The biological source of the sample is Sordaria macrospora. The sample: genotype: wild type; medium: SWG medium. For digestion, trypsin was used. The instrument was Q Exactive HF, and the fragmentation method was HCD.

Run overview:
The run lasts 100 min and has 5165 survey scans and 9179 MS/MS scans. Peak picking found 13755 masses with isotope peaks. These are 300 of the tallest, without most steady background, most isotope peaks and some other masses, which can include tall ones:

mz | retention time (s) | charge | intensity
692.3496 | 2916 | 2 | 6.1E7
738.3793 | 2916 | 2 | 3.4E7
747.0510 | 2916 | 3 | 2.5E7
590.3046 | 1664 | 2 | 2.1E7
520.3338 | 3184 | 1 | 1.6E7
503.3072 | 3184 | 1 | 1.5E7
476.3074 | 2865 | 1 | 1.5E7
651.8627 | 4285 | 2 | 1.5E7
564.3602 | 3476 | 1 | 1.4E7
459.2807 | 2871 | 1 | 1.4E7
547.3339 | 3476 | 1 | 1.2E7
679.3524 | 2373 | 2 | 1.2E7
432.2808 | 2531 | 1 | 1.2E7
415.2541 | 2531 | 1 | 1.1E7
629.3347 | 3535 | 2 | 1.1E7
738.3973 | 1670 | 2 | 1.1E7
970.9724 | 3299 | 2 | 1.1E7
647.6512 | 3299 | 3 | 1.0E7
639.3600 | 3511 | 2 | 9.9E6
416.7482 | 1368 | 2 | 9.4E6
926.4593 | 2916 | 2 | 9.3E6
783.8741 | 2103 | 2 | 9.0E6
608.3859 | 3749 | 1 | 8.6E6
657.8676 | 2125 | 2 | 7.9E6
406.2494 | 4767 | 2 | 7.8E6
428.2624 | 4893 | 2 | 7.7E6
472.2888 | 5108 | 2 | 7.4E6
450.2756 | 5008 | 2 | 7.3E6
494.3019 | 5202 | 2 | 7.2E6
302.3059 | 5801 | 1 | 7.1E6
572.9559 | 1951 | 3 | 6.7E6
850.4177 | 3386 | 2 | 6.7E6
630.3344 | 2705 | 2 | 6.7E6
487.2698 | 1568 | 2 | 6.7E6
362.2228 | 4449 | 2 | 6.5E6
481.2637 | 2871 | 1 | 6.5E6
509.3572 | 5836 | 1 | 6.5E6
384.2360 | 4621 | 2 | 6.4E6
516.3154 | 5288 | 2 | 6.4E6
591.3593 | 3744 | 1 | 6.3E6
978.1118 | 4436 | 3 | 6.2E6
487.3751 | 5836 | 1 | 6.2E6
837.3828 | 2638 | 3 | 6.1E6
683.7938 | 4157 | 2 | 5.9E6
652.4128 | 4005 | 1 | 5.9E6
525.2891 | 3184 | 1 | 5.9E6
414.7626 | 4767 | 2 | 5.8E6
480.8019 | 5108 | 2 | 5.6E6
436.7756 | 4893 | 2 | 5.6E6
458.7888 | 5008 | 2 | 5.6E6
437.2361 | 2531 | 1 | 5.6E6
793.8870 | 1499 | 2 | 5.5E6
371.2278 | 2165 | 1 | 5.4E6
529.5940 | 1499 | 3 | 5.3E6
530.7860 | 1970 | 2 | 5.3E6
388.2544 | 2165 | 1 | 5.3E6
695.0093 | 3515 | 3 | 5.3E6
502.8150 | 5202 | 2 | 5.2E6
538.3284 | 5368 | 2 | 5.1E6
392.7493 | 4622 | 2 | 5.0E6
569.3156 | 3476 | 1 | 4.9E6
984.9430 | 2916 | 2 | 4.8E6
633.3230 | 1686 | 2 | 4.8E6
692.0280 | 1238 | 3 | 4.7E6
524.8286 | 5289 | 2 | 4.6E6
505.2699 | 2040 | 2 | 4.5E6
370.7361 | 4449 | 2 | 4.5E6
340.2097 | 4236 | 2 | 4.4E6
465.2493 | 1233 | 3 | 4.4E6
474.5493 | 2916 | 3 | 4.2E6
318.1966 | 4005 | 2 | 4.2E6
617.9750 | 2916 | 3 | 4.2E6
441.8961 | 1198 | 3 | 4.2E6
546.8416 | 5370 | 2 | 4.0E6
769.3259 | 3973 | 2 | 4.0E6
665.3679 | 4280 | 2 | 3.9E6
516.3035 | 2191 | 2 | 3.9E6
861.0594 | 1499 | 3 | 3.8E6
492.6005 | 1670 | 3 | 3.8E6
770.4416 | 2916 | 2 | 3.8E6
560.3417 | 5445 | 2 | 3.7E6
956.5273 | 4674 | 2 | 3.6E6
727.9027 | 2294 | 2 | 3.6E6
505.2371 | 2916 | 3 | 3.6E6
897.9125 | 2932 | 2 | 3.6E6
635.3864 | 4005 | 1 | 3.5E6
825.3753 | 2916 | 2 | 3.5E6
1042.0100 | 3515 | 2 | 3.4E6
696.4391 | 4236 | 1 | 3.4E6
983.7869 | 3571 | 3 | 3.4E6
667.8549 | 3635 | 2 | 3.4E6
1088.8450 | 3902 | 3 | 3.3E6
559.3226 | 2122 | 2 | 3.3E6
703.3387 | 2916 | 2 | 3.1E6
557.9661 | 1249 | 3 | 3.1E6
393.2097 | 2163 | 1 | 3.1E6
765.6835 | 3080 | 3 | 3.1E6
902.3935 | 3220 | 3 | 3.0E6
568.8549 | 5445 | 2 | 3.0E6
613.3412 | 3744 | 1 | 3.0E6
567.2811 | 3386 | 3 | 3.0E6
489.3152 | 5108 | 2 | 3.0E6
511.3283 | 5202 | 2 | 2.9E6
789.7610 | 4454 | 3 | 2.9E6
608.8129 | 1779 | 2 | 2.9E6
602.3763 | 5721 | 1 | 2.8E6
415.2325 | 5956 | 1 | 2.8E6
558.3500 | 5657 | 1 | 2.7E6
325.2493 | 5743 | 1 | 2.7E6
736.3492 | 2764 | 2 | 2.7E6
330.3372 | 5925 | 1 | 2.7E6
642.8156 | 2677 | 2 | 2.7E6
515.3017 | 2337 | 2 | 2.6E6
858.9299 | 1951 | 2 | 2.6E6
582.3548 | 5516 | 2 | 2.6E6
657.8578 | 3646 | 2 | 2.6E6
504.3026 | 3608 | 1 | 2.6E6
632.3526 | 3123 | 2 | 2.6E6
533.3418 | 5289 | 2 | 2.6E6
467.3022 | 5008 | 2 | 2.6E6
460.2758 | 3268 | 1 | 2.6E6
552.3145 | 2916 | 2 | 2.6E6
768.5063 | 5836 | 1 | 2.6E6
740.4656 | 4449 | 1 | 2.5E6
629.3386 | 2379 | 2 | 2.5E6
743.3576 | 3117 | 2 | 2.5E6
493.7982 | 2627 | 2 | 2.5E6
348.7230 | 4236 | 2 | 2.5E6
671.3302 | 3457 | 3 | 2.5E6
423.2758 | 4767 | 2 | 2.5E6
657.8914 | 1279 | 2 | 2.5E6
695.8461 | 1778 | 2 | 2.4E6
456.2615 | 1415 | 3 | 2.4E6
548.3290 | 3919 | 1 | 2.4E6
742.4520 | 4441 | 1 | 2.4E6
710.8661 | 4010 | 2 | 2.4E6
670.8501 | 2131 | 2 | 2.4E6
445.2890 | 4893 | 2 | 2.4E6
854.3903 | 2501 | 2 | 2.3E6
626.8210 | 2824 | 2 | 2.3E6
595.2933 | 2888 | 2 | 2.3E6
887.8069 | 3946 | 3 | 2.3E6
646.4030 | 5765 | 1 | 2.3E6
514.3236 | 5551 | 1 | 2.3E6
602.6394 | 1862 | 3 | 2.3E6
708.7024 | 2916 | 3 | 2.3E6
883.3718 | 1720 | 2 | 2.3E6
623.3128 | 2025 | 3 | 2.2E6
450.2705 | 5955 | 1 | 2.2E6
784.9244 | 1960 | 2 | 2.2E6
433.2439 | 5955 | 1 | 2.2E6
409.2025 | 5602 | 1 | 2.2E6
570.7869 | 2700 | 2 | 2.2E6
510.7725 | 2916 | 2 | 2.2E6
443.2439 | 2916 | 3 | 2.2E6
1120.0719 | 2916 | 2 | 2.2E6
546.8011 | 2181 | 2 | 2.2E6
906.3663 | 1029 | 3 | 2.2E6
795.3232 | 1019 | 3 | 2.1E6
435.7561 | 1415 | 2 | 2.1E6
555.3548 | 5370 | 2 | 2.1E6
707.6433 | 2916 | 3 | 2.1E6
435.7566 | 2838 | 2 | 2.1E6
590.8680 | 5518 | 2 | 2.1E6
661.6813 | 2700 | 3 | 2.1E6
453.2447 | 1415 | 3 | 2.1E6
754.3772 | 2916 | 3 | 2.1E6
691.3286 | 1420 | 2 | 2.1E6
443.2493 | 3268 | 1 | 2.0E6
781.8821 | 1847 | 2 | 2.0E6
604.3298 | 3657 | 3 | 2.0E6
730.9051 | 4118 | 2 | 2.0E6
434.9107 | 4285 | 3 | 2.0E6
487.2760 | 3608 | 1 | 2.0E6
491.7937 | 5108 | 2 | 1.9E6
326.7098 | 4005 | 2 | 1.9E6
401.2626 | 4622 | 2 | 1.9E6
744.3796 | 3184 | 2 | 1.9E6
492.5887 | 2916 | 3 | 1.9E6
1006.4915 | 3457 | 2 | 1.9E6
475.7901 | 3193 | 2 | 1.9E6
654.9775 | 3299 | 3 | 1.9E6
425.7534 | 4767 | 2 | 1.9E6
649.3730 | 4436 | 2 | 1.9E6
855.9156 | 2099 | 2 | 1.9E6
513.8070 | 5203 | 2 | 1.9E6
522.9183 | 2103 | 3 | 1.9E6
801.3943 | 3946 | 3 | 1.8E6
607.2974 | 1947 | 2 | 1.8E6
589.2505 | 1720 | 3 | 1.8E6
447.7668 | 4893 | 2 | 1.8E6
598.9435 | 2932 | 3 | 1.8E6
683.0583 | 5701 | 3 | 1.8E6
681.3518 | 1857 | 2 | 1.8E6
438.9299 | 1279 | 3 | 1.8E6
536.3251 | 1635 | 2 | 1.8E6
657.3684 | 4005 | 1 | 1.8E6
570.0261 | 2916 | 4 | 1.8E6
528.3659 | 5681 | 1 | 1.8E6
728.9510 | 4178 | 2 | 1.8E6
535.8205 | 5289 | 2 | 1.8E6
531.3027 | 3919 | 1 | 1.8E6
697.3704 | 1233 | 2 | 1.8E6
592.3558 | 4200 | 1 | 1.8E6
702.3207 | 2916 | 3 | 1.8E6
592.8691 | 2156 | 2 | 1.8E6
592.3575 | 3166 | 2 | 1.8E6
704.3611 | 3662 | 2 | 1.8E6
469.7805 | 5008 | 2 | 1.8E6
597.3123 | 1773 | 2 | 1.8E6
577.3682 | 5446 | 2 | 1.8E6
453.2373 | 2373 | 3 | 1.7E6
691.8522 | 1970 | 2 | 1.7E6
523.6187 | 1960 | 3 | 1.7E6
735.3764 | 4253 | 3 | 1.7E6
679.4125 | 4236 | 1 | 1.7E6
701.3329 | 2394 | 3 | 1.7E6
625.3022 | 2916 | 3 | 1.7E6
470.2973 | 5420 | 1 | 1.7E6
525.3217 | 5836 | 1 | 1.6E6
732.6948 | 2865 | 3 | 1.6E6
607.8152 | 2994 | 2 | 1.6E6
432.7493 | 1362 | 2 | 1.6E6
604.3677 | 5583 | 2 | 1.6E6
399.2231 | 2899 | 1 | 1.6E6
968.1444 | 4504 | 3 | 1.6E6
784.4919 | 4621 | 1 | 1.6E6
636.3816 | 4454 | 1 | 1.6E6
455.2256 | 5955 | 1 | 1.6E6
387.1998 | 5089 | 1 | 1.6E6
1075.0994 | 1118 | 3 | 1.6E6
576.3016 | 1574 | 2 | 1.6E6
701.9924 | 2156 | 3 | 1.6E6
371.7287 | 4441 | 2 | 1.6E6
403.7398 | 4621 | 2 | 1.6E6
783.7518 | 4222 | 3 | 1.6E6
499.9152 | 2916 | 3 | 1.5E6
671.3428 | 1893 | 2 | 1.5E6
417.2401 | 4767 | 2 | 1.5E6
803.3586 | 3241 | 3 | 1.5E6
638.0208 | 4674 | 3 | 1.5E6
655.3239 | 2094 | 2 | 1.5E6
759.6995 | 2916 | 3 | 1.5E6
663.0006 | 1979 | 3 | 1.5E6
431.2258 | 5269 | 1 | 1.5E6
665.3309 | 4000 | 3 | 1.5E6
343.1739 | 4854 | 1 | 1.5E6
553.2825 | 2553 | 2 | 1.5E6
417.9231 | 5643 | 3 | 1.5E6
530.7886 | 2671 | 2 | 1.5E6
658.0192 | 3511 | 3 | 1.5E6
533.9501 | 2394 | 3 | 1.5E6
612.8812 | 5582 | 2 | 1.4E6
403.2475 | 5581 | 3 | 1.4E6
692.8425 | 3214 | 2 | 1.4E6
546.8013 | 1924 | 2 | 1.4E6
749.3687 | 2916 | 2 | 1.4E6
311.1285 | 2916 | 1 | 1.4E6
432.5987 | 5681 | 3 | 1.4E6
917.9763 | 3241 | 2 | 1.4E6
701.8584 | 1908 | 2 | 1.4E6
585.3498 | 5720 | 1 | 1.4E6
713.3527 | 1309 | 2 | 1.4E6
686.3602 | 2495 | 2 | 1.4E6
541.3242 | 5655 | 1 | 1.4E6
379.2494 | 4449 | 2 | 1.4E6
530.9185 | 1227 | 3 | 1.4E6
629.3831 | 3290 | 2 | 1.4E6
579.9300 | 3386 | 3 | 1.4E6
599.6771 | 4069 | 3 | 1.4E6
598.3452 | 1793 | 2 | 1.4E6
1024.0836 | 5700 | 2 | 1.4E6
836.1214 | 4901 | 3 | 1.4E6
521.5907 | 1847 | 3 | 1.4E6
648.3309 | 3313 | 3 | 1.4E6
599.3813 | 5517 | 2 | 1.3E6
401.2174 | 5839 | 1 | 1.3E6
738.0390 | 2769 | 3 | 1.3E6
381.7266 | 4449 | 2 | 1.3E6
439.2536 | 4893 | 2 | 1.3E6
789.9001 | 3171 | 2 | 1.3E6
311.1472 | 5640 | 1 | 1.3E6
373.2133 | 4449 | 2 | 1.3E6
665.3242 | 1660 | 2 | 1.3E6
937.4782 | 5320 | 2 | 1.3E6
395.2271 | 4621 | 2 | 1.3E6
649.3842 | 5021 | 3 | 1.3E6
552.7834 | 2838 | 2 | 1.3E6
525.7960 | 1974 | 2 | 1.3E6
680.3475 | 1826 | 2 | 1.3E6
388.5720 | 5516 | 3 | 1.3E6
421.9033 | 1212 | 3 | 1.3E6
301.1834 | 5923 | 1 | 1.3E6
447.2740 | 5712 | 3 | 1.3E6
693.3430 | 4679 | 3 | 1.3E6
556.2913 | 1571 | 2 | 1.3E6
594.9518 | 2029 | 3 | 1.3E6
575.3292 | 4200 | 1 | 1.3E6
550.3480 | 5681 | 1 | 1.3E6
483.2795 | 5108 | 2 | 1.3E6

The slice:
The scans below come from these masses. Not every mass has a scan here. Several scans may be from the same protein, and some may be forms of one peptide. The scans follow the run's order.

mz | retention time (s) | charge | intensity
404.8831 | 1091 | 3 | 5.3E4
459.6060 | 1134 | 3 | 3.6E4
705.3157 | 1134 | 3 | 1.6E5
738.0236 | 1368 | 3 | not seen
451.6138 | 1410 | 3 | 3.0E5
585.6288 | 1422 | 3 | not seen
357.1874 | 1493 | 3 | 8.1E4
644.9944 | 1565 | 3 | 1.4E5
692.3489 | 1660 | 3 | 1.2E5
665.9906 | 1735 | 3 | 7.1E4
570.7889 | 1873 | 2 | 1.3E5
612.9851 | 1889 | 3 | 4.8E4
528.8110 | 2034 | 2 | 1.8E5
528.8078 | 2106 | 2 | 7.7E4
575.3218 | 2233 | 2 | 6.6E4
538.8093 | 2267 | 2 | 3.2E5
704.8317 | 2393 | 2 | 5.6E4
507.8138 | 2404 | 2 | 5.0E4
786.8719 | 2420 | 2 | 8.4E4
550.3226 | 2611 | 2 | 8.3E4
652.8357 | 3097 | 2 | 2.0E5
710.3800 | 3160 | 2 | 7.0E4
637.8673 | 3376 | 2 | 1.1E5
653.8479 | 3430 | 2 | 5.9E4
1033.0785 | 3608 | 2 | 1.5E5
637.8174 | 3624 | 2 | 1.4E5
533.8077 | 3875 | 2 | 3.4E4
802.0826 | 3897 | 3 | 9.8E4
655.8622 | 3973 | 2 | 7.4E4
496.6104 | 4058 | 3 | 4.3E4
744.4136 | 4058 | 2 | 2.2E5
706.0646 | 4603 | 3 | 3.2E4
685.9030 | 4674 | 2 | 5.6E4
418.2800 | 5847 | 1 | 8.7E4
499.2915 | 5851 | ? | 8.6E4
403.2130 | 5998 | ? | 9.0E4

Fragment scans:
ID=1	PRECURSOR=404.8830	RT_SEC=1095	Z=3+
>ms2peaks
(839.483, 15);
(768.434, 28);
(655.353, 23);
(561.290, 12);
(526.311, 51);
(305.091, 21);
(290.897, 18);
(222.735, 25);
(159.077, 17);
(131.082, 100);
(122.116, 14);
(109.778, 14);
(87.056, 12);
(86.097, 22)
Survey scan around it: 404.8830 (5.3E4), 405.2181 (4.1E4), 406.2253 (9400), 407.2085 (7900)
Sequence: SANTALEHITR (99%)
Fragment matches:
526.311 → y4+
655.353 → y5+
768.434 → y6+
839.483 → y7+
159.077 → b2+
131.082 → a2+
86.097 → L/I immonium
87.056 → N immonium

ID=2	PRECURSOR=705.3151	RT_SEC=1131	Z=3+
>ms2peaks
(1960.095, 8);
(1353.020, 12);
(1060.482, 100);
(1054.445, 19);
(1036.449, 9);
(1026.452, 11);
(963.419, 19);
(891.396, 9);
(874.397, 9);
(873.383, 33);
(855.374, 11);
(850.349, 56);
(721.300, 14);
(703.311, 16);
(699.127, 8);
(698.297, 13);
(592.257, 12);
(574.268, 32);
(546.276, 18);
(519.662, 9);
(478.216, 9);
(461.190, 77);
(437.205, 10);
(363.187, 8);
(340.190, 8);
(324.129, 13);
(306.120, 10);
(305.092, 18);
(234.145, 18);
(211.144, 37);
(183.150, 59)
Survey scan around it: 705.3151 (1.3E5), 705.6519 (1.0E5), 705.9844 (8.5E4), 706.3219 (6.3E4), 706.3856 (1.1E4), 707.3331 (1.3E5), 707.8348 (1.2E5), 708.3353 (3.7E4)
Sequence: HADHIESTYPIEENDESK (99%)
Fragment matches:
234.145 → y2+
363.187 → y3+
478.216 → y4+
592.257 → y5+
721.300 → y6+
850.349 → y7+
963.419 → y8+
1060.482 → y9+
324.129 → b3+
461.190 → b4+
574.268 → b5+
703.311 → b6+
891.396 → b8+
1054.445 → b9+
306.120 → b3-H2O+
873.383 → b8-H2O+
1036.449 → b9-H2O+
546.276 → a5+
183.150 → int(PI-CO)
211.144 → int(PI)
698.297 → int(PIEEND)

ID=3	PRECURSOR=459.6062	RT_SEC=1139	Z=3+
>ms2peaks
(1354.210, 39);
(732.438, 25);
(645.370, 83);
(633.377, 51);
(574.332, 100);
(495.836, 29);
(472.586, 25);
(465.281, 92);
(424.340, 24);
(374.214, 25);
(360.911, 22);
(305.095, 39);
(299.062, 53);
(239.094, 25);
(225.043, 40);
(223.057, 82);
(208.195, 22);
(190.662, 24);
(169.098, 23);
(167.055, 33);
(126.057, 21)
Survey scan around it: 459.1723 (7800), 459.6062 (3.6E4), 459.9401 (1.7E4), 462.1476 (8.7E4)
Sequence: KPAPAPAVASLQAR (90%)
Fragment matches:
374.214 → y3+
574.332 → y5+
645.370 → y6+
465.281 → b5+
633.377 → b7+
732.438 → b8+
169.098 → int(PA)

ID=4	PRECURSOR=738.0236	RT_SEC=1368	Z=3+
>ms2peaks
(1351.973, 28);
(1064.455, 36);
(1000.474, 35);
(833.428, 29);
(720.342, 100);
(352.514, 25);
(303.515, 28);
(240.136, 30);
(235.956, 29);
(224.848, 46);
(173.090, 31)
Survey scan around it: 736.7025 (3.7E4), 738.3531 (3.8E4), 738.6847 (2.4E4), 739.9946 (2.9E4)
Sequence: AHPNSAAAIVGTGPGGM(ox)VTESDR at M+1 (60%)
Fragment matches:
1064.455 → y10+
720.342 → b8+
833.428 → b9+
1000.474 → y10-CH4SO+

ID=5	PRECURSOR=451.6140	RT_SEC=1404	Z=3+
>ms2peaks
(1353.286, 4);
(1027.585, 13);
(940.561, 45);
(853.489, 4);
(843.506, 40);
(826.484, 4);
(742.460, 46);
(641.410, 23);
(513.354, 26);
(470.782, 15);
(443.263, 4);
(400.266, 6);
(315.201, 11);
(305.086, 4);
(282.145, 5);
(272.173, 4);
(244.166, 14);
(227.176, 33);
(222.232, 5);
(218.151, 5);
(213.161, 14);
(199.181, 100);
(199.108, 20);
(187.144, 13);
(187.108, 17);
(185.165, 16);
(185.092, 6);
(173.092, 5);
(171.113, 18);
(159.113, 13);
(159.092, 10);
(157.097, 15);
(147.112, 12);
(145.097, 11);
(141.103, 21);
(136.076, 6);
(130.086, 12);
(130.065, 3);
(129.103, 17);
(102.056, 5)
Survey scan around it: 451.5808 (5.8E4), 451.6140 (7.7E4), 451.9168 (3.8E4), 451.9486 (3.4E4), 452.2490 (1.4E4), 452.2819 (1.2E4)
Sequence: IIVSPTTQLRPK (99%)
Fragment matches:
147.112 → y1+
244.166 → y2+
400.266 → y3+
513.354 → y4+
641.410 → y5+
742.460 → y6+
843.506 → y7+
940.561 → y8+
470.782 → y8++
1027.585 → y9+
227.176 → b2+
129.103 → y1-H2O+
130.086 → y1-NH3+
826.484 → y7-NH3+
199.181 → a2+
157.097 → int(SP-CO)
159.113 → int(VS-CO)
171.113 → int(PT-CO)
185.092 → int(SP)
185.165 → int(IV-CO)
187.108 → int(VS)
199.108 → int(PT)
213.161 → int(IV)

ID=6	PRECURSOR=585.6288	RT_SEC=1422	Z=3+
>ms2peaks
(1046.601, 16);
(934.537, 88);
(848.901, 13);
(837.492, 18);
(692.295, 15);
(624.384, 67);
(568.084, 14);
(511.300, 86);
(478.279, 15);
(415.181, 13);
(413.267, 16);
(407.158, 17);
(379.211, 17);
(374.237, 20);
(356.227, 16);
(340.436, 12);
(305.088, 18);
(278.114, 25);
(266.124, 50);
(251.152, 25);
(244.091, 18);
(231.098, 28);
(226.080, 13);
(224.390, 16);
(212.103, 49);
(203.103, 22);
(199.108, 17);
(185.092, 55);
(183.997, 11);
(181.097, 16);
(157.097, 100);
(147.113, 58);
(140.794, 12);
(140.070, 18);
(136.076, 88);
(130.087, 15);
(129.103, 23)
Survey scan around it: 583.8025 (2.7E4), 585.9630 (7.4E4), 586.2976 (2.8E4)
Sequence: SPTEYNEPNVLHQVK (99%)
Fragment matches:
147.113 → y1+
374.237 → y3+
511.300 → y4+
624.384 → y5+
837.492 → y7+
934.537 → y8+
185.092 → b2+
415.181 → b4+
692.295 → b6+
129.103 → y1-H2O+
130.087 → y1-NH3+
356.227 → y3-H2O+
157.097 → a2+
181.097 → int(PT-H2O)
199.108 → int(PT)
203.103 → int(TE-CO)
212.103 → int(PN)
226.080 → int(NE-H2O)
231.098 → int(TE)
244.091 → int(NE)
251.152 → int(LH)
266.124 → int(HQ)
278.114 → int(YN)
379.211 → int(LHQ)
407.158 → int(EYN)
478.279 → int(VLHQ)
136.076 → Y immonium

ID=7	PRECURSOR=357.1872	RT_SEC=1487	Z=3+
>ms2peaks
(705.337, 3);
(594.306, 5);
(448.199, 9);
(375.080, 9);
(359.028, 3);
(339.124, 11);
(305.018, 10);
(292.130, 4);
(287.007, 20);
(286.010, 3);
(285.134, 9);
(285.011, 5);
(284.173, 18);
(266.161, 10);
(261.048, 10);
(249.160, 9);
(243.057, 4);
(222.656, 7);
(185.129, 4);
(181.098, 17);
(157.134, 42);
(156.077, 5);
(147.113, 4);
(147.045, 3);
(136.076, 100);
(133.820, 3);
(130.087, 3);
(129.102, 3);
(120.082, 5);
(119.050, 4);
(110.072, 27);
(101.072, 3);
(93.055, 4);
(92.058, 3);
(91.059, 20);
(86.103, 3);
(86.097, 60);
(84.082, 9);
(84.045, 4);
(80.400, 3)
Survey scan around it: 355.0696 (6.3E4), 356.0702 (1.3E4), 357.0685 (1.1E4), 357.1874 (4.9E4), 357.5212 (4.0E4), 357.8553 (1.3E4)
Sequence: ALYQYFHK (95%)
Fragment matches:
147.113 → y1+
284.173 → y2+
594.306 → y4+
185.129 → b2+
129.102 → y1-H2O+
130.087 → y1-NH3+
266.161 → y2-H2O+
705.337 → y5-NH3+
157.134 → a2+
285.134 → int(FH)
292.130 → int(YQ)
448.199 → int(YFH)
84.045 → Q-NH3 immonium
84.082 → K-NH3 immonium
86.097 → L/I immonium
101.072 → Q immonium
110.072 → H immonium
120.082 → F immonium
136.076 → Y immonium

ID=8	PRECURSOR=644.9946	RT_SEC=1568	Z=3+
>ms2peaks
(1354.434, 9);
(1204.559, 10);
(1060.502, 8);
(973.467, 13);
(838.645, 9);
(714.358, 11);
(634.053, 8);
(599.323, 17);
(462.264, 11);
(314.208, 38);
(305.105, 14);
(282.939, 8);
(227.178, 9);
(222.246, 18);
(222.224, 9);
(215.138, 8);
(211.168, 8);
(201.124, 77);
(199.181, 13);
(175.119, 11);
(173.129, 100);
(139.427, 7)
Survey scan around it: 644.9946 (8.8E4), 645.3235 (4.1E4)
Sequence: SLLLNTSGSSTSADHSLSR (99%)
Fragment matches:
175.119 → y1+
462.264 → y4+
599.323 → y5+
714.358 → y6+
973.467 → y9+
1060.502 → y10+
1204.559 → y12+
201.124 → b2+
314.208 → b3+
173.129 → a2+

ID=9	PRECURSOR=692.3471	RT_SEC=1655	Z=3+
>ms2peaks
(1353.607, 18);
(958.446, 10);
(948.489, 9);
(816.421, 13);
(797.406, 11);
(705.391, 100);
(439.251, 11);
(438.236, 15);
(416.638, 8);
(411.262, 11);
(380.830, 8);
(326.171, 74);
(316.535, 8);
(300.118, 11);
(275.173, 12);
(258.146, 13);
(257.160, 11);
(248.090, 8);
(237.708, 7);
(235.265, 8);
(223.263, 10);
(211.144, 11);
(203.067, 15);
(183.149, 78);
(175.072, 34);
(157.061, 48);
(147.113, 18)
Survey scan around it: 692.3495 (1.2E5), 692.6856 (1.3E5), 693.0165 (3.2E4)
Sequence: SDPLDLKDDKDQPGLYQK (90%)
Fragment matches:
147.113 → y1+
275.173 → y2+
438.236 → y3+
705.391 → y6+
948.489 → y8+
203.067 → b2+
300.118 → b3+
257.160 → y2-H2O+
258.146 → y2-NH3+
816.421 → y7-NH3+
1353.607 → b12-NH3+
175.072 → a2+
183.149 → int(PL-CO)
211.144 → int(PL)
326.171 → int(DPL)

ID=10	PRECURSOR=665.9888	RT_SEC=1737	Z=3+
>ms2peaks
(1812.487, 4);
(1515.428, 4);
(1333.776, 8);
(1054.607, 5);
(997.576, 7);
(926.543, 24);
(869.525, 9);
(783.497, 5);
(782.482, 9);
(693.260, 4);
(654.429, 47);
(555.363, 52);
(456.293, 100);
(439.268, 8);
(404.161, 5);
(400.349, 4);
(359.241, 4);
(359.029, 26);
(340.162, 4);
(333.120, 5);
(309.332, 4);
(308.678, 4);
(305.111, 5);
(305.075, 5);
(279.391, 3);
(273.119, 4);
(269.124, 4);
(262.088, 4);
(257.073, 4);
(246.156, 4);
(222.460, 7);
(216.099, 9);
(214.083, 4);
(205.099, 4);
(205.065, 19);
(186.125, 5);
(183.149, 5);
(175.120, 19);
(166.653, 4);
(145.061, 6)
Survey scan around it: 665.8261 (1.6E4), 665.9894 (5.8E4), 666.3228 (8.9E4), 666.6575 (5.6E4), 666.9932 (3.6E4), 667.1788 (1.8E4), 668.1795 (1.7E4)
Sequence: M(ox)GGAAGSYSGSGAGSQVVPIAR (99%)
Fragment matches:
175.120 → y1+
246.156 → y2+
359.241 → y3+
456.293 → y4+
555.363 → y5+
654.429 → y6+
782.482 → y7+
869.525 → y8+
926.543 → y9+
997.576 → y10+
1054.607 → y11+
205.065 → b2+
262.088 → b3+
333.120 → b4+
404.161 → b5+
439.268 → y4-NH3+
269.124 → b4-CH4SO+
340.162 → b5-CH4SO+
693.260 → b8-H2O+
145.061 → int(GS)
216.099 → int(SQ)
273.119 → int(GSQ)

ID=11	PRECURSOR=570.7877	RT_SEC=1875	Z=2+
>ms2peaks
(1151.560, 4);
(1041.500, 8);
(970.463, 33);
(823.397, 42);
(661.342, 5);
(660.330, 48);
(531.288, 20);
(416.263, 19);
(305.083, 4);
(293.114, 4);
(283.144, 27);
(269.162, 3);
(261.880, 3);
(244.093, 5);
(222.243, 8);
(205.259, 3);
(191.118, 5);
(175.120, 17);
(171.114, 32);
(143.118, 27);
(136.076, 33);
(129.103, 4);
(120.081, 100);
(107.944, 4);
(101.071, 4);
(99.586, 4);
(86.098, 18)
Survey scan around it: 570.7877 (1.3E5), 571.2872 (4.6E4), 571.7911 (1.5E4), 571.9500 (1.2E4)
Sequence: VAFYEDQIR (99%)
Fragment matches:
175.120 → y1+
416.263 → y3+
531.288 → y4+
660.330 → y5+
823.397 → y6+
970.463 → y7+
1041.500 → y8+
171.114 → b2+
143.118 → a2+
244.093 → int(DQ)
293.114 → int(YE)
86.098 → L/I immonium
101.071 → Q immonium
120.081 → F immonium
136.076 → Y immonium

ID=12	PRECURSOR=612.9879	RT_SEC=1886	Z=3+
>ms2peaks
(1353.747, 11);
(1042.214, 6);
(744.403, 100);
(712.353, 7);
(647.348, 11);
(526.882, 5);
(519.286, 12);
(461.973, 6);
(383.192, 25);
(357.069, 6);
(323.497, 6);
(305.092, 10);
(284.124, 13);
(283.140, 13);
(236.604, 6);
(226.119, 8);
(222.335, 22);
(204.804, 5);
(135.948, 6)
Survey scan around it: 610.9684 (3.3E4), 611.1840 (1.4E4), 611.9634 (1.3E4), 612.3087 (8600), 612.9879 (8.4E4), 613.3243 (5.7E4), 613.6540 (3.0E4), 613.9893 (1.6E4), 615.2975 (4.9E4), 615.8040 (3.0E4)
Sequence: PGEVIESPANVPQATATR (90%)
Fragment matches:
519.286 → y5+
647.348 → y6+
744.403 → y7+
284.124 → b3+
383.192 → b4+
712.353 → b7+
226.119 → int(PQ)
283.140 → int(PAN)

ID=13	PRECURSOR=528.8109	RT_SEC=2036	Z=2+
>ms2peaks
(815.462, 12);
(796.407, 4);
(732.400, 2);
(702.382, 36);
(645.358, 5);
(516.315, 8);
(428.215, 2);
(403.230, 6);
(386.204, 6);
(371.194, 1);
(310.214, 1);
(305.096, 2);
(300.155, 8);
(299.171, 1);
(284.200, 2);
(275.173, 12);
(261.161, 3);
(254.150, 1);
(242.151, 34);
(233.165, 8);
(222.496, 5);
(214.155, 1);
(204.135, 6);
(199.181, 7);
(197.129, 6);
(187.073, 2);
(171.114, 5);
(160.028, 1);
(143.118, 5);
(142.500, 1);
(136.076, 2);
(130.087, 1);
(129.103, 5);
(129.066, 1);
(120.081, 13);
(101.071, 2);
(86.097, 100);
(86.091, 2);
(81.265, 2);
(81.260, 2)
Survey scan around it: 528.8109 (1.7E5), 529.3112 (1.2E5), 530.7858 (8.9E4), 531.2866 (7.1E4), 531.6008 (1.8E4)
Sequence: AGLLGEIQAGK (90%)
Fragment matches:
204.135 → y2+
275.173 → y3+
403.230 → y4+
516.315 → y5+
645.358 → y6+
702.382 → y7+
815.462 → y8+
129.066 → b2+
242.151 → b3+
129.103 → y1-H2O+
130.087 → y1-NH3+
386.204 → y4-NH3+
101.071 → a2+
214.155 → a3+
143.118 → int(GL-CO)
171.114 → int(GL)
187.073 → int(GE)
284.200 → int(GLL)
300.155 → int(LGE)
371.194 → int(EIQ)
428.215 → int(GEIQ)
86.097 → L/I immonium

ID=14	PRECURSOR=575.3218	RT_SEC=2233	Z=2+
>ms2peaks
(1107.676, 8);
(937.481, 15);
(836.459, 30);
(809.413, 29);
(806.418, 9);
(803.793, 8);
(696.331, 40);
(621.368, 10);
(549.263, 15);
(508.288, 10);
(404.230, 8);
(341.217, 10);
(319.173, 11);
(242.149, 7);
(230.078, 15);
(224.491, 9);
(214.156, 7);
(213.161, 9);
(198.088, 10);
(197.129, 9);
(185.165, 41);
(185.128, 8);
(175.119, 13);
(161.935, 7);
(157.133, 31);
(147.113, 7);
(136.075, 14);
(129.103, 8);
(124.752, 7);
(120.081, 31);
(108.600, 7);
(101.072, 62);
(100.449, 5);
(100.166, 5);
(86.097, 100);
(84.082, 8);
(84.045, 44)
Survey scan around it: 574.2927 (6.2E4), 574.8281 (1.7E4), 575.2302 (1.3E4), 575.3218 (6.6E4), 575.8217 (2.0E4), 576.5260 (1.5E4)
Sequence: LVQLFTESGR (99%)
Fragment matches:
175.119 → y1+
319.173 → y3+
549.263 → y5+
696.331 → y6+
809.413 → y7+
937.481 → y8+
213.161 → b2+
341.217 → b3+
185.165 → a2+
214.156 → int(QL-CO)
242.149 → int(QL)
84.045 → E-H2O immonium
86.097 → L/I immonium
101.072 → Q immonium
120.081 → F immonium

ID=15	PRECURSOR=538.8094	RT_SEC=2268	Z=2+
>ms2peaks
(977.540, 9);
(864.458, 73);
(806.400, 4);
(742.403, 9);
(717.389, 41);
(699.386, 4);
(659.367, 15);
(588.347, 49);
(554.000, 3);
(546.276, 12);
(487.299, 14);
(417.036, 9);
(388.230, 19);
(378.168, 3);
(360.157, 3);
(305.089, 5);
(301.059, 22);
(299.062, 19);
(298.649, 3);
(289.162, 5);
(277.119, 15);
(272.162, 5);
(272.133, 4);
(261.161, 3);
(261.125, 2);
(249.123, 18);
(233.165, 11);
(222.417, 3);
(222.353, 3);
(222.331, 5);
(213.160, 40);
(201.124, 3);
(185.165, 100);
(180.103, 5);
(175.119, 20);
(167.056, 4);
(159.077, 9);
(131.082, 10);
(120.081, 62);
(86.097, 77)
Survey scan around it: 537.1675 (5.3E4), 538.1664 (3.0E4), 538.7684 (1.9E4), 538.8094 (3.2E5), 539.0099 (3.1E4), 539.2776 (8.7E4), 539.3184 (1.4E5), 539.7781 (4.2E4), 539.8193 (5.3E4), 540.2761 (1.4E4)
Sequence: VLFETVVNR (99%)
Fragment matches:
175.119 → y1+
289.162 → y2+
388.230 → y3+
487.299 → y4+
588.347 → y5+
717.389 → y6+
864.458 → y7+
977.540 → y8+
213.160 → b2+
272.133 → y2-NH3+
699.386 → y6-H2O+
185.165 → a2+
201.124 → int(TV)
233.165 → int(LF-CO)
249.123 → int(FE-CO)
261.161 → int(LF)
277.119 → int(FE)
360.157 → int(FET-H2O)
378.168 → int(FET)
86.097 → L/I immonium
120.081 → F immonium
Looks chimeric with: SALM(ox)LWNAR/2 at m/z 539.28, with b2+ 159.077, b3+ 272.162, y4+ 546.276, y5+ 659.367, y6+ 806.400

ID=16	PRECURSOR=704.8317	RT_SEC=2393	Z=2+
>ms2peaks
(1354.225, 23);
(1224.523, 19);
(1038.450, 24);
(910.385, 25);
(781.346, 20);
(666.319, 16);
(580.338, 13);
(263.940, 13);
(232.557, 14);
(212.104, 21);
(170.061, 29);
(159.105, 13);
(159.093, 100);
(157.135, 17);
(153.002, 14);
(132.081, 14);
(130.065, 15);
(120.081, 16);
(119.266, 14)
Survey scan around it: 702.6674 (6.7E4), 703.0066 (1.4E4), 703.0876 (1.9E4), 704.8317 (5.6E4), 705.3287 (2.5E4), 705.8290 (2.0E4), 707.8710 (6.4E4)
Sequence: AIWQEDASFGER (90%)
Fragment matches:
666.319 → y6+
781.346 → y7+
910.385 → y8+
1038.450 → y9+
1224.523 → y10+
157.135 → a2+
120.081 → F immonium
159.093 → W immonium

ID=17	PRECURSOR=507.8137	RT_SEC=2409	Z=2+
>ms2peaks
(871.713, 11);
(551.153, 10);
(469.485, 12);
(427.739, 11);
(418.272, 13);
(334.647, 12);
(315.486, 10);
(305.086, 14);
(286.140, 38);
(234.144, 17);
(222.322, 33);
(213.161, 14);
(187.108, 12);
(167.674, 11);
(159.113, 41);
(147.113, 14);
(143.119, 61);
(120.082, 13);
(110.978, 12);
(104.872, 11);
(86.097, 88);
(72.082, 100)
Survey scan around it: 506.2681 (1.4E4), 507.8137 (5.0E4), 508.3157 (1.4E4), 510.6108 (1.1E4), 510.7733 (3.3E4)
Sequence: VADVVLALSK (90%)
Fragment matches:
147.113 → y1+
234.144 → y2+
418.272 → y4+
286.140 → b3+
143.119 → a2+
213.161 → int(VL)
72.082 → V immonium
86.097 → L/I immonium

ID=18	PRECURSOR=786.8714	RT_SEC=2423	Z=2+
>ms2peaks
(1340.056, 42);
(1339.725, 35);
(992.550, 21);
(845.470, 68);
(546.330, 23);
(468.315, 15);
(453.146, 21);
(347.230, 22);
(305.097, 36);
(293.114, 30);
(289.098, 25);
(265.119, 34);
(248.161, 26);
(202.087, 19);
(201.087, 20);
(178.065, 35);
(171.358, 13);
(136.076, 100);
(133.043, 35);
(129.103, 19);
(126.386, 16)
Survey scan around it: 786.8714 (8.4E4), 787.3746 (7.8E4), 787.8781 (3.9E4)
Sequence: YEC(cam)QFGELAQVTK (99%)
Fragment matches:
248.161 → y2+
347.230 → y3+
546.330 → y5+
845.470 → y8+
992.550 → y9+
293.114 → b2+
453.146 → b3+
129.103 → y1-H2O+
265.119 → a2+
289.098 → int(C(cam)Q)
133.043 → C(cam) immonium
136.076 → Y immonium

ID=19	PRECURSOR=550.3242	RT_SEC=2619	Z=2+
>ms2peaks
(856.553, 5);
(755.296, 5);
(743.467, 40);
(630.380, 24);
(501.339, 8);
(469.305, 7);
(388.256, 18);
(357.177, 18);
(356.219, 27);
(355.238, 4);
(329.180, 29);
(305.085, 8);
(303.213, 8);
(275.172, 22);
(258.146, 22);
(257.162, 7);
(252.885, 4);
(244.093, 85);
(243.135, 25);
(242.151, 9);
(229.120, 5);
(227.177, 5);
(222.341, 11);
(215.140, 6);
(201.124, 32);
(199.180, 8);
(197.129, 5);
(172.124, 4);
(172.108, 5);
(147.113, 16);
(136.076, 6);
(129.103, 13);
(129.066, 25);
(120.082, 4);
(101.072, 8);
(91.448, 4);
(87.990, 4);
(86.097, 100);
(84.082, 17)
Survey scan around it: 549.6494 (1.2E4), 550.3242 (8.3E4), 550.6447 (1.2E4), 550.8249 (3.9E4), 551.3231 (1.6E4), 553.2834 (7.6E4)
Sequence: AGDIIEIIQK (99%)
Fragment matches:
147.113 → y1+
275.172 → y2+
388.256 → y3+
501.339 → y4+
630.380 → y5+
743.467 → y6+
856.553 → y7+
129.066 → b2+
244.093 → b3+
357.177 → b4+
129.103 → y1-H2O+
257.162 → y2-H2O+
258.146 → y2-NH3+
101.072 → a2+
329.180 → a4+
199.180 → int(II-CO)
201.124 → int(DI-CO)
215.140 → int(IE-CO)
227.177 → int(II)
229.120 → int(DI)
242.151 → int(IQ)
243.135 → int(IE)
356.219 → int(IIE)
469.305 → int(IIEI)
84.082 → K-NH3 immonium
86.097 → L/I immonium

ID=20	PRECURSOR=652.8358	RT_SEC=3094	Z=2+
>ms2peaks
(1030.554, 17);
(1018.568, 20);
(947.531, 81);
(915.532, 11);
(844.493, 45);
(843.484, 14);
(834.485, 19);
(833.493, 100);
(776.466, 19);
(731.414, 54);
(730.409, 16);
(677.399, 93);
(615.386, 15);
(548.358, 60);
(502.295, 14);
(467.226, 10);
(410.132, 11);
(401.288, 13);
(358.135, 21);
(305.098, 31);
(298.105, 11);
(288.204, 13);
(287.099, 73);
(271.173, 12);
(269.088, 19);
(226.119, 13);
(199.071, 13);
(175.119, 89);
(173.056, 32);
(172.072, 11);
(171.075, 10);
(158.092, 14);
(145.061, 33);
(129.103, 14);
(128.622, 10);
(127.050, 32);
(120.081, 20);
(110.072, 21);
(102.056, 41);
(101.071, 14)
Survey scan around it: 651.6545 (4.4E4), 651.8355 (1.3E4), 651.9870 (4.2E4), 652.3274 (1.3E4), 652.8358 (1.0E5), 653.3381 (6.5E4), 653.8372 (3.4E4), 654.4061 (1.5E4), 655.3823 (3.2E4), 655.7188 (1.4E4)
Sequence: DGNANGVEFLIR (99%)
Fragment matches:
175.119 → y1+
288.204 → y2+
401.288 → y3+
548.358 → y4+
677.399 → y5+
776.466 → y6+
833.493 → y7+
947.531 → y8+
1018.568 → y9+
173.056 → b2+
287.099 → b3+
358.135 → b4+
158.092 → y1-NH3+
271.173 → y2-NH3+
269.088 → b3-H2O+
145.061 → a2+
172.072 → int(GN)
102.056 → E immonium
120.081 → F immonium

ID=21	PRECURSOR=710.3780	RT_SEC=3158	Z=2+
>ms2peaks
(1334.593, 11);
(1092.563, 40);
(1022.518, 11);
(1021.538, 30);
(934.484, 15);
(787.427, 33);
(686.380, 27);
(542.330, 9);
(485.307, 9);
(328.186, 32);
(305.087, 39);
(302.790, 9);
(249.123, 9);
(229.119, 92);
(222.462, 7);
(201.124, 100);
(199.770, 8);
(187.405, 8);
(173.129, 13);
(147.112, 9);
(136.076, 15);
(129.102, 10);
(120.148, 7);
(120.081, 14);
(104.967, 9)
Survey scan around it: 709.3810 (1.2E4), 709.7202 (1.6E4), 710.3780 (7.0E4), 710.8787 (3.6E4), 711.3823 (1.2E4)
Sequence: DLVASFTGSGPQLK (99%)
Fragment matches:
147.112 → y1+
485.307 → y4+
542.330 → y5+
686.380 → y7+
787.427 → y8+
1021.538 → y10+
1092.563 → y11+
229.119 → b2+
328.186 → b3+
129.102 → y1-H2O+
201.124 → a2+
249.123 → int(FT)
120.081 → F immonium

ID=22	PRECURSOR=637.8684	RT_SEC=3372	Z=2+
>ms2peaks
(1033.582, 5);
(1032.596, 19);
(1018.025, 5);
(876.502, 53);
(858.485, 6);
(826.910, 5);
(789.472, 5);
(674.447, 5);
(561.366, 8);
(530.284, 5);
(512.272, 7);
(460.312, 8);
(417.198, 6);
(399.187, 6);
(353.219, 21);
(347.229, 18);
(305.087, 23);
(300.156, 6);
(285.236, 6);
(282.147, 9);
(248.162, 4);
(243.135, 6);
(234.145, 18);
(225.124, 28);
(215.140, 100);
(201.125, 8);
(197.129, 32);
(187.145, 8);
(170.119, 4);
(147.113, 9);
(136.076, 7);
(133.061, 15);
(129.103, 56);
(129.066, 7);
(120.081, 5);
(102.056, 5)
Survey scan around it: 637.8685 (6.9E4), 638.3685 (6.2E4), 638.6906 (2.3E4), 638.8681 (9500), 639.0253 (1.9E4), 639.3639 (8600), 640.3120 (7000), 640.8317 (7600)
Sequence: EIGVSDLTLLSK (99%)
Fragment matches:
147.113 → y1+
234.145 → y2+
347.229 → y3+
460.312 → y4+
561.366 → y5+
674.447 → y6+
789.472 → y7+
876.502 → y8+
1032.596 → y10+
243.135 → b2+
300.156 → b3+
129.103 → y1-H2O+
225.124 → b2-H2O+
282.147 → b3-H2O+
102.056 → a1+
215.140 → a2+
201.125 → int(LS)
417.198 → int(SDLT)

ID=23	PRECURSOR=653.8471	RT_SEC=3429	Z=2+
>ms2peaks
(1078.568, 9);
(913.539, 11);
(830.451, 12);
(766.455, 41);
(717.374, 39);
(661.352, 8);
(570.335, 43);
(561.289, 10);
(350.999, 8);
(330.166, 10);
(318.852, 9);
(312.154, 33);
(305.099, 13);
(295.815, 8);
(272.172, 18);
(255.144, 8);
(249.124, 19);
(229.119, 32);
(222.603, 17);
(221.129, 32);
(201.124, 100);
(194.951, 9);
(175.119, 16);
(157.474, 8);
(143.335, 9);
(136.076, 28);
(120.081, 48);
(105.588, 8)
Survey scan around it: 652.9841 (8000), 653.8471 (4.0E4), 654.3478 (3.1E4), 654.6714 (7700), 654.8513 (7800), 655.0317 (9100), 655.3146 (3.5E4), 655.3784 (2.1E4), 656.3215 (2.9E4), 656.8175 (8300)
Sequence: DITFLM(ox)GQIPR (99%)
Fragment matches:
175.119 → y1+
272.172 → y2+
570.335 → y5+
717.374 → y6+
830.451 → y7+
1078.568 → y9+
229.119 → b2+
330.166 → b3+
255.144 → y2-NH3+
766.455 → y7-CH4SO+
312.154 → b3-H2O+
201.124 → a2+
221.129 → int(TF-CO)
249.124 → int(TF)
120.081 → F immonium

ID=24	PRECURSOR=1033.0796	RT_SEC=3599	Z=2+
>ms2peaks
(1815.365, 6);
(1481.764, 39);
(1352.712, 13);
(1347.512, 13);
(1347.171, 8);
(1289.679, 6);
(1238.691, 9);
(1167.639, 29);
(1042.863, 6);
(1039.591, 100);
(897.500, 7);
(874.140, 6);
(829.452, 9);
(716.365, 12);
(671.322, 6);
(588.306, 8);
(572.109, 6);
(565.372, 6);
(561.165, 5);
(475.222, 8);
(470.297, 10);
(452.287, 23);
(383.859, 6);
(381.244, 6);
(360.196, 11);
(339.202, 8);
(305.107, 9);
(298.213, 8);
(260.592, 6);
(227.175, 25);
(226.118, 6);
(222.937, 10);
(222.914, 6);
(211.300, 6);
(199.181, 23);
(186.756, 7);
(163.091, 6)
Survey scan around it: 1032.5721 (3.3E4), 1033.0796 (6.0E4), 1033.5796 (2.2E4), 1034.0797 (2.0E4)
Sequence: unknown
Several fragments fit a peptide of similar m/z: IIAATIENAQPILQIDNAR/2 at m/z 1032.58, with b2+ 227.175, b3+ 298.213, y3+ 360.196, b5+ 470.297, y4+ 475.222, y5+ 588.306, y6+ 716.365, y7+ 829.452, b9+ 897.500, y9+ 1039.591, y11+ 1238.691, y13+ 1481.764

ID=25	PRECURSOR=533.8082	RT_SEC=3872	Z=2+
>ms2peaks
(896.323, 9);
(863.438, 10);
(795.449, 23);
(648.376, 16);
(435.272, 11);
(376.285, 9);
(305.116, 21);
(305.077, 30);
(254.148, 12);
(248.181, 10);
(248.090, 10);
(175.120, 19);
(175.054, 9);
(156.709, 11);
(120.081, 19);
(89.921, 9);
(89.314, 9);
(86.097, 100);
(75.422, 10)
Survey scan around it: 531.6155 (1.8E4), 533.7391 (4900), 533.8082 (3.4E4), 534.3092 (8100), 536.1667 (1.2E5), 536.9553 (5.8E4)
Sequence: ASLFNVFLR (99%)
Fragment matches:
175.120 → y1+
435.272 → y3+
648.376 → y5+
795.449 → y6+
254.148 → b3-H2O+
86.097 → L/I immonium
120.081 → F immonium

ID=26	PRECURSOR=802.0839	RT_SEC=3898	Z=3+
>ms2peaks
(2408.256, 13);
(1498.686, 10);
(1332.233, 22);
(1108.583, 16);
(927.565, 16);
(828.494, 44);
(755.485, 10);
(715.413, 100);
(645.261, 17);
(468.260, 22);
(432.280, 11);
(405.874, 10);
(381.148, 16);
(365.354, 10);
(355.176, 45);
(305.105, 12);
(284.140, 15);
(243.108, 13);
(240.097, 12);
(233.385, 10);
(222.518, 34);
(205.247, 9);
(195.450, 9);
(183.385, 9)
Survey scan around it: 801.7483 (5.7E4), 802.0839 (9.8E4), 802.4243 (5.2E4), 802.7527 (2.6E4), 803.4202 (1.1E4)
Sequence: EQQNYTTAGLQGNAVIPWAITK at M+1 (55%)
Fragment matches:
432.280 → y4+
715.413 → y6+
828.494 → y7+
927.565 → y8+
240.097 → b2-H2O+
645.261 → b5-H2O+
243.108 → int(QN)
284.140 → int(PW)
355.176 → int(PWA)
468.260 → int(IPWA)

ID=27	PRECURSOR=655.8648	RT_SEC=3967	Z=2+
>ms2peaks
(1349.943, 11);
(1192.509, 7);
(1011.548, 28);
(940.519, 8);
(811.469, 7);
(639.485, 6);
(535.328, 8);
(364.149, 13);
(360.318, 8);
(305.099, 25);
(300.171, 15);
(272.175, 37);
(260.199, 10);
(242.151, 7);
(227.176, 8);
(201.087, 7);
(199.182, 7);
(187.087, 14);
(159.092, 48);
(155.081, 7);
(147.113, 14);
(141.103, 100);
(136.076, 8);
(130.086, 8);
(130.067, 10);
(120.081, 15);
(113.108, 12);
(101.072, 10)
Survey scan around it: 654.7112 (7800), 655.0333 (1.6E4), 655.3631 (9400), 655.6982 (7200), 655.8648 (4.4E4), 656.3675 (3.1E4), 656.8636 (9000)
Sequence: IWAEYIQFIK (99%)
Fragment matches:
147.113 → y1+
260.199 → y2+
535.328 → y4+
811.469 → y6+
940.519 → y7+
1011.548 → y8+
300.171 → b2+
130.086 → y1-NH3+
272.175 → a2+
201.087 → int(AE)
242.151 → int(IQ)
364.149 → int(AEY)
101.072 → Q immonium
120.081 → F immonium
136.076 → Y immonium
159.092 → W immonium

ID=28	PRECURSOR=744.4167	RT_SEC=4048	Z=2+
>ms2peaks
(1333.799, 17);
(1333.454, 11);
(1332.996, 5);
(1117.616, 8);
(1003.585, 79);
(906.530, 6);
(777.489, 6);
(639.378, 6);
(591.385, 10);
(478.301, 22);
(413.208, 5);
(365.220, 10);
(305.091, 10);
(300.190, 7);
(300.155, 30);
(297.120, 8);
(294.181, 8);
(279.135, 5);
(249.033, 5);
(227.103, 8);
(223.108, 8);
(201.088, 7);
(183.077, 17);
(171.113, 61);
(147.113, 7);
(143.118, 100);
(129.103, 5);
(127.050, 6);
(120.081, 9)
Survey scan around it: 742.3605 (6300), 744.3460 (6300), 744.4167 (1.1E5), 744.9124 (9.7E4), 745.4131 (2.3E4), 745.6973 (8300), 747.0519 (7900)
Sequence: GIEANPESVLLAFK (90%)
Fragment matches:
147.113 → y1+
294.181 → y2+
365.220 → y3+
478.301 → y4+
591.385 → y5+
777.489 → y7+
906.530 → y8+
1003.585 → y9+
1117.616 → y10+
171.113 → b2+
300.155 → b3+
129.103 → y1-H2O+
143.118 → a2+
183.077 → int(EA-H2O)
201.088 → int(EA)
227.103 → int(PE)
300.190 → int(SVL)
120.081 → F immonium

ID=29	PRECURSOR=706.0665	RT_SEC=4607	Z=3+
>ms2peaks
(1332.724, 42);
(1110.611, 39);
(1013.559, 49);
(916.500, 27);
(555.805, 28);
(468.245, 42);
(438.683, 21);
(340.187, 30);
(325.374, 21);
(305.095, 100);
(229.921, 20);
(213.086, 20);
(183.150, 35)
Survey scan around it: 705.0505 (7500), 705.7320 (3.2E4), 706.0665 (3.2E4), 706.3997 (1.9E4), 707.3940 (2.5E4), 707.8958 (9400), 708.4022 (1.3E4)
Sequence: LVPLEAGIPDPPGLSEELLR at M+1 (60%)
Fragment matches:
916.500 → y8+
1013.559 → y9+
1110.611 → y10+
555.805 → y10++
340.187 → int(PLE)
468.245 → int(PLEAG)

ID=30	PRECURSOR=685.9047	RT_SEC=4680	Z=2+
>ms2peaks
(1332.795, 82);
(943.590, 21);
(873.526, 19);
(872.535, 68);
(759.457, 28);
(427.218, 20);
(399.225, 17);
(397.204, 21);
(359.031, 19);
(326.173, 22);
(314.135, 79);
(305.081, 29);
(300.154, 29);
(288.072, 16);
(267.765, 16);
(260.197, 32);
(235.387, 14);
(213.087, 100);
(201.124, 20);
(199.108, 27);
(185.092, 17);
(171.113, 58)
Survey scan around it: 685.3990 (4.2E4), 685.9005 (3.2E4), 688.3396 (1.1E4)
Sequence: TPDLALSLADILK at M+1 (99%)
Fragment matches:
260.197 → y2+
759.457 → y7+
872.535 → y8+
943.590 → y9+
199.108 → b2+
314.135 → b3+
427.218 → b4+
171.113 → a2+
399.225 → a4+
185.092 → int(PD-CO)
201.124 → int(LS)
213.087 → int(PD)
300.154 → int(DLA)
326.173 → int(PDL)

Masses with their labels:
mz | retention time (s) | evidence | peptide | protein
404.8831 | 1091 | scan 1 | SANTALEHITR | mRNA 3'-end-processing protein RNA14 (A0A8S8ZT32)
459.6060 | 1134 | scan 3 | KPAPAPAVASLQAR | Myosin-1 (A0A8S8ZZM2)
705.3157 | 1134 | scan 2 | HADHIESTYPIEENDESK | mRNA 3'-end-processing protein RNA14 (A0A8S8ZT32)
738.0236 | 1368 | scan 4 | AHPNSAAAIVGTGPGGM(ox)VTESDR at M+1 (uncertain) | Actin cytoskeleton-regulatory complex protein PAN1 (A0A8S8ZSI4), if the peptide is right
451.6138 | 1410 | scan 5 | IIVSPTTQLRPK | mRNA 3'-end-processing protein RNA14 (A0A8S8ZT32)
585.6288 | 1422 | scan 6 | SPTEYNEPNVLHQVK | Myosin-1 (A0A8S8ZZM2)
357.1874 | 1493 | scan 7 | ALYQYFHK | mRNA 3'-end-processing protein RNA14 (A0A8S8ZT32)
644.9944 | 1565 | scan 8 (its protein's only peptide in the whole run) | SLLLNTSGSSTSADHSLSR | LAA1-like C-terminal TPR repeats domain-containing protein (A0A8S8ZKV3) (rests on one peptide)
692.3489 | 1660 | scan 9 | SDPLDLKDDKDQPGLYQK | mRNA 3'-end-processing protein RNA14 (A0A8S8ZT32)
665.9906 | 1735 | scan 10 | M(ox)GGAAGSYSGSGAGSQVVPIAR | mRNA 3'-end-processing protein RNA14 (A0A8S8ZT32)
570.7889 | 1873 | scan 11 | VAFYEDQIR | mRNA 3'-end-processing protein RNA14 (A0A8S8ZT32)
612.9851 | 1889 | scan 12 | PGEVIESPANVPQATATR | Myosin-1 (A0A8S8ZZM2)
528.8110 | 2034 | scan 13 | AGLLGEIQAGK | Actin cytoskeleton-regulatory complex protein PAN1 (A0A8S8ZSI4)
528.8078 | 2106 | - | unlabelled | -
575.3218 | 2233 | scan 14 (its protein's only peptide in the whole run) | LVQLFTESGR | TATA-binding protein-associated factor mot1 (A0A8S8ZLZ6) (rests on one peptide)
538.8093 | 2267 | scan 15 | VLFETVVNR | mRNA 3'-end-processing protein RNA14 (A0A8S8ZT32)
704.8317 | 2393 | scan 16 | AIWQEDASFGER | ECM29 protein (A0A8S8ZUE5)
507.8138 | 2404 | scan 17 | VADVVLALSK | ECM29 protein (A0A8S8ZUE5)
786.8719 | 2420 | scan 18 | YEC(cam)QFGELAQVTK | mRNA 3'-end-processing protein RNA14 (A0A8S8ZT32)
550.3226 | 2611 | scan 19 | AGDIIEIIQK | Myosin-1 (A0A8S8ZZM2)
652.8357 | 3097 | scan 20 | DGNANGVEFLIR | mRNA 3'-end-processing protein RNA14 (A0A8S8ZT32)
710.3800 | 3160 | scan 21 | DLVASFTGSGPQLK | ECM29 protein (A0A8S8ZUE5)
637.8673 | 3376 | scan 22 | EIGVSDLTLLSK | Myosin-1 (A0A8S8ZZM2)
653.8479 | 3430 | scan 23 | DITFLM(ox)GQIPR | mRNA 3'-end-processing protein RNA14 (A0A8S8ZT32)
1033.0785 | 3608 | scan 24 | unlabelled | -
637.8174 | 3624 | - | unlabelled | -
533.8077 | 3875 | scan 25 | ASLFNVFLR | ECM29 protein (A0A8S8ZUE5)
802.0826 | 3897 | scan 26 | EQQNYTTAGLQGNAVIPWAITK at M+1 (uncertain) | Actin cytoskeleton-regulatory complex protein PAN1 (A0A8S8ZSI4), if the peptide is right
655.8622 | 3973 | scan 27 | IWAEYIQFIK | mRNA 3'-end-processing protein RNA14 (A0A8S8ZT32)
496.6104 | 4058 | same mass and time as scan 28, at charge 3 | GIEANPESVLLAFK | mRNA 3'-end-processing protein RNA14 (A0A8S8ZT32)
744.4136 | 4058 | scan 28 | GIEANPESVLLAFK | mRNA 3'-end-processing protein RNA14 (A0A8S8ZT32)
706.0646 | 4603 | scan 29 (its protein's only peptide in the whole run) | LVPLEAGIPDPPGLSEELLR at M+1 (uncertain) | TATA-binding protein-associated factor mot1 (A0A8S8ZLZ6), if the peptide is right (rests on one peptide)
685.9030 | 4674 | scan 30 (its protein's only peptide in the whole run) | TPDLALSLADILK at M+1 | LAA1-like C-terminal TPR repeats domain-containing protein (A0A8S8ZKV3) (rests on one peptide)
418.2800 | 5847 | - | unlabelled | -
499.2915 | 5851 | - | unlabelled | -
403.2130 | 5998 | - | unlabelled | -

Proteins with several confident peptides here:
- Scans 1, 2, 5, 7, 9, 10, 11, 15, 18, 20, 23, 27 and 28: 13 peptides of mRNA 3'-end-processing protein RNA14 (SMACR_08606, A0A8S8ZT32). These scans cover residues 235-243, 364-373, 443-453, 491-508, 550-593, 770-778, 791-811, 845-856 and 956-988 of its 1151 residues.
- Scans 3, 6, 12, 19 and 22: 5 peptides of Myosin-1 (SMACR_05008, A0A8S8ZZM2). These scans cover residues 40-51, 356-373, 613-627, 1098-1107 and 1171-1184 of its 1237 residues.
- Scans 8 and 30: 2 peptides of LAA1-like C-terminal TPR repeats domain-containing protein (SMACR_01948, A0A8S8ZKV3). These scans cover residues 334-346 and 1917-1935 of its 2087 residues.
- Scans 16, 17, 21 and 25: 4 peptides of ECM29 protein (SMACR_01454, A0A8S8ZUE5). These scans cover residues 134-142, 1018-1031, 1447-1456 and 1589-1600 of its 1852 residues.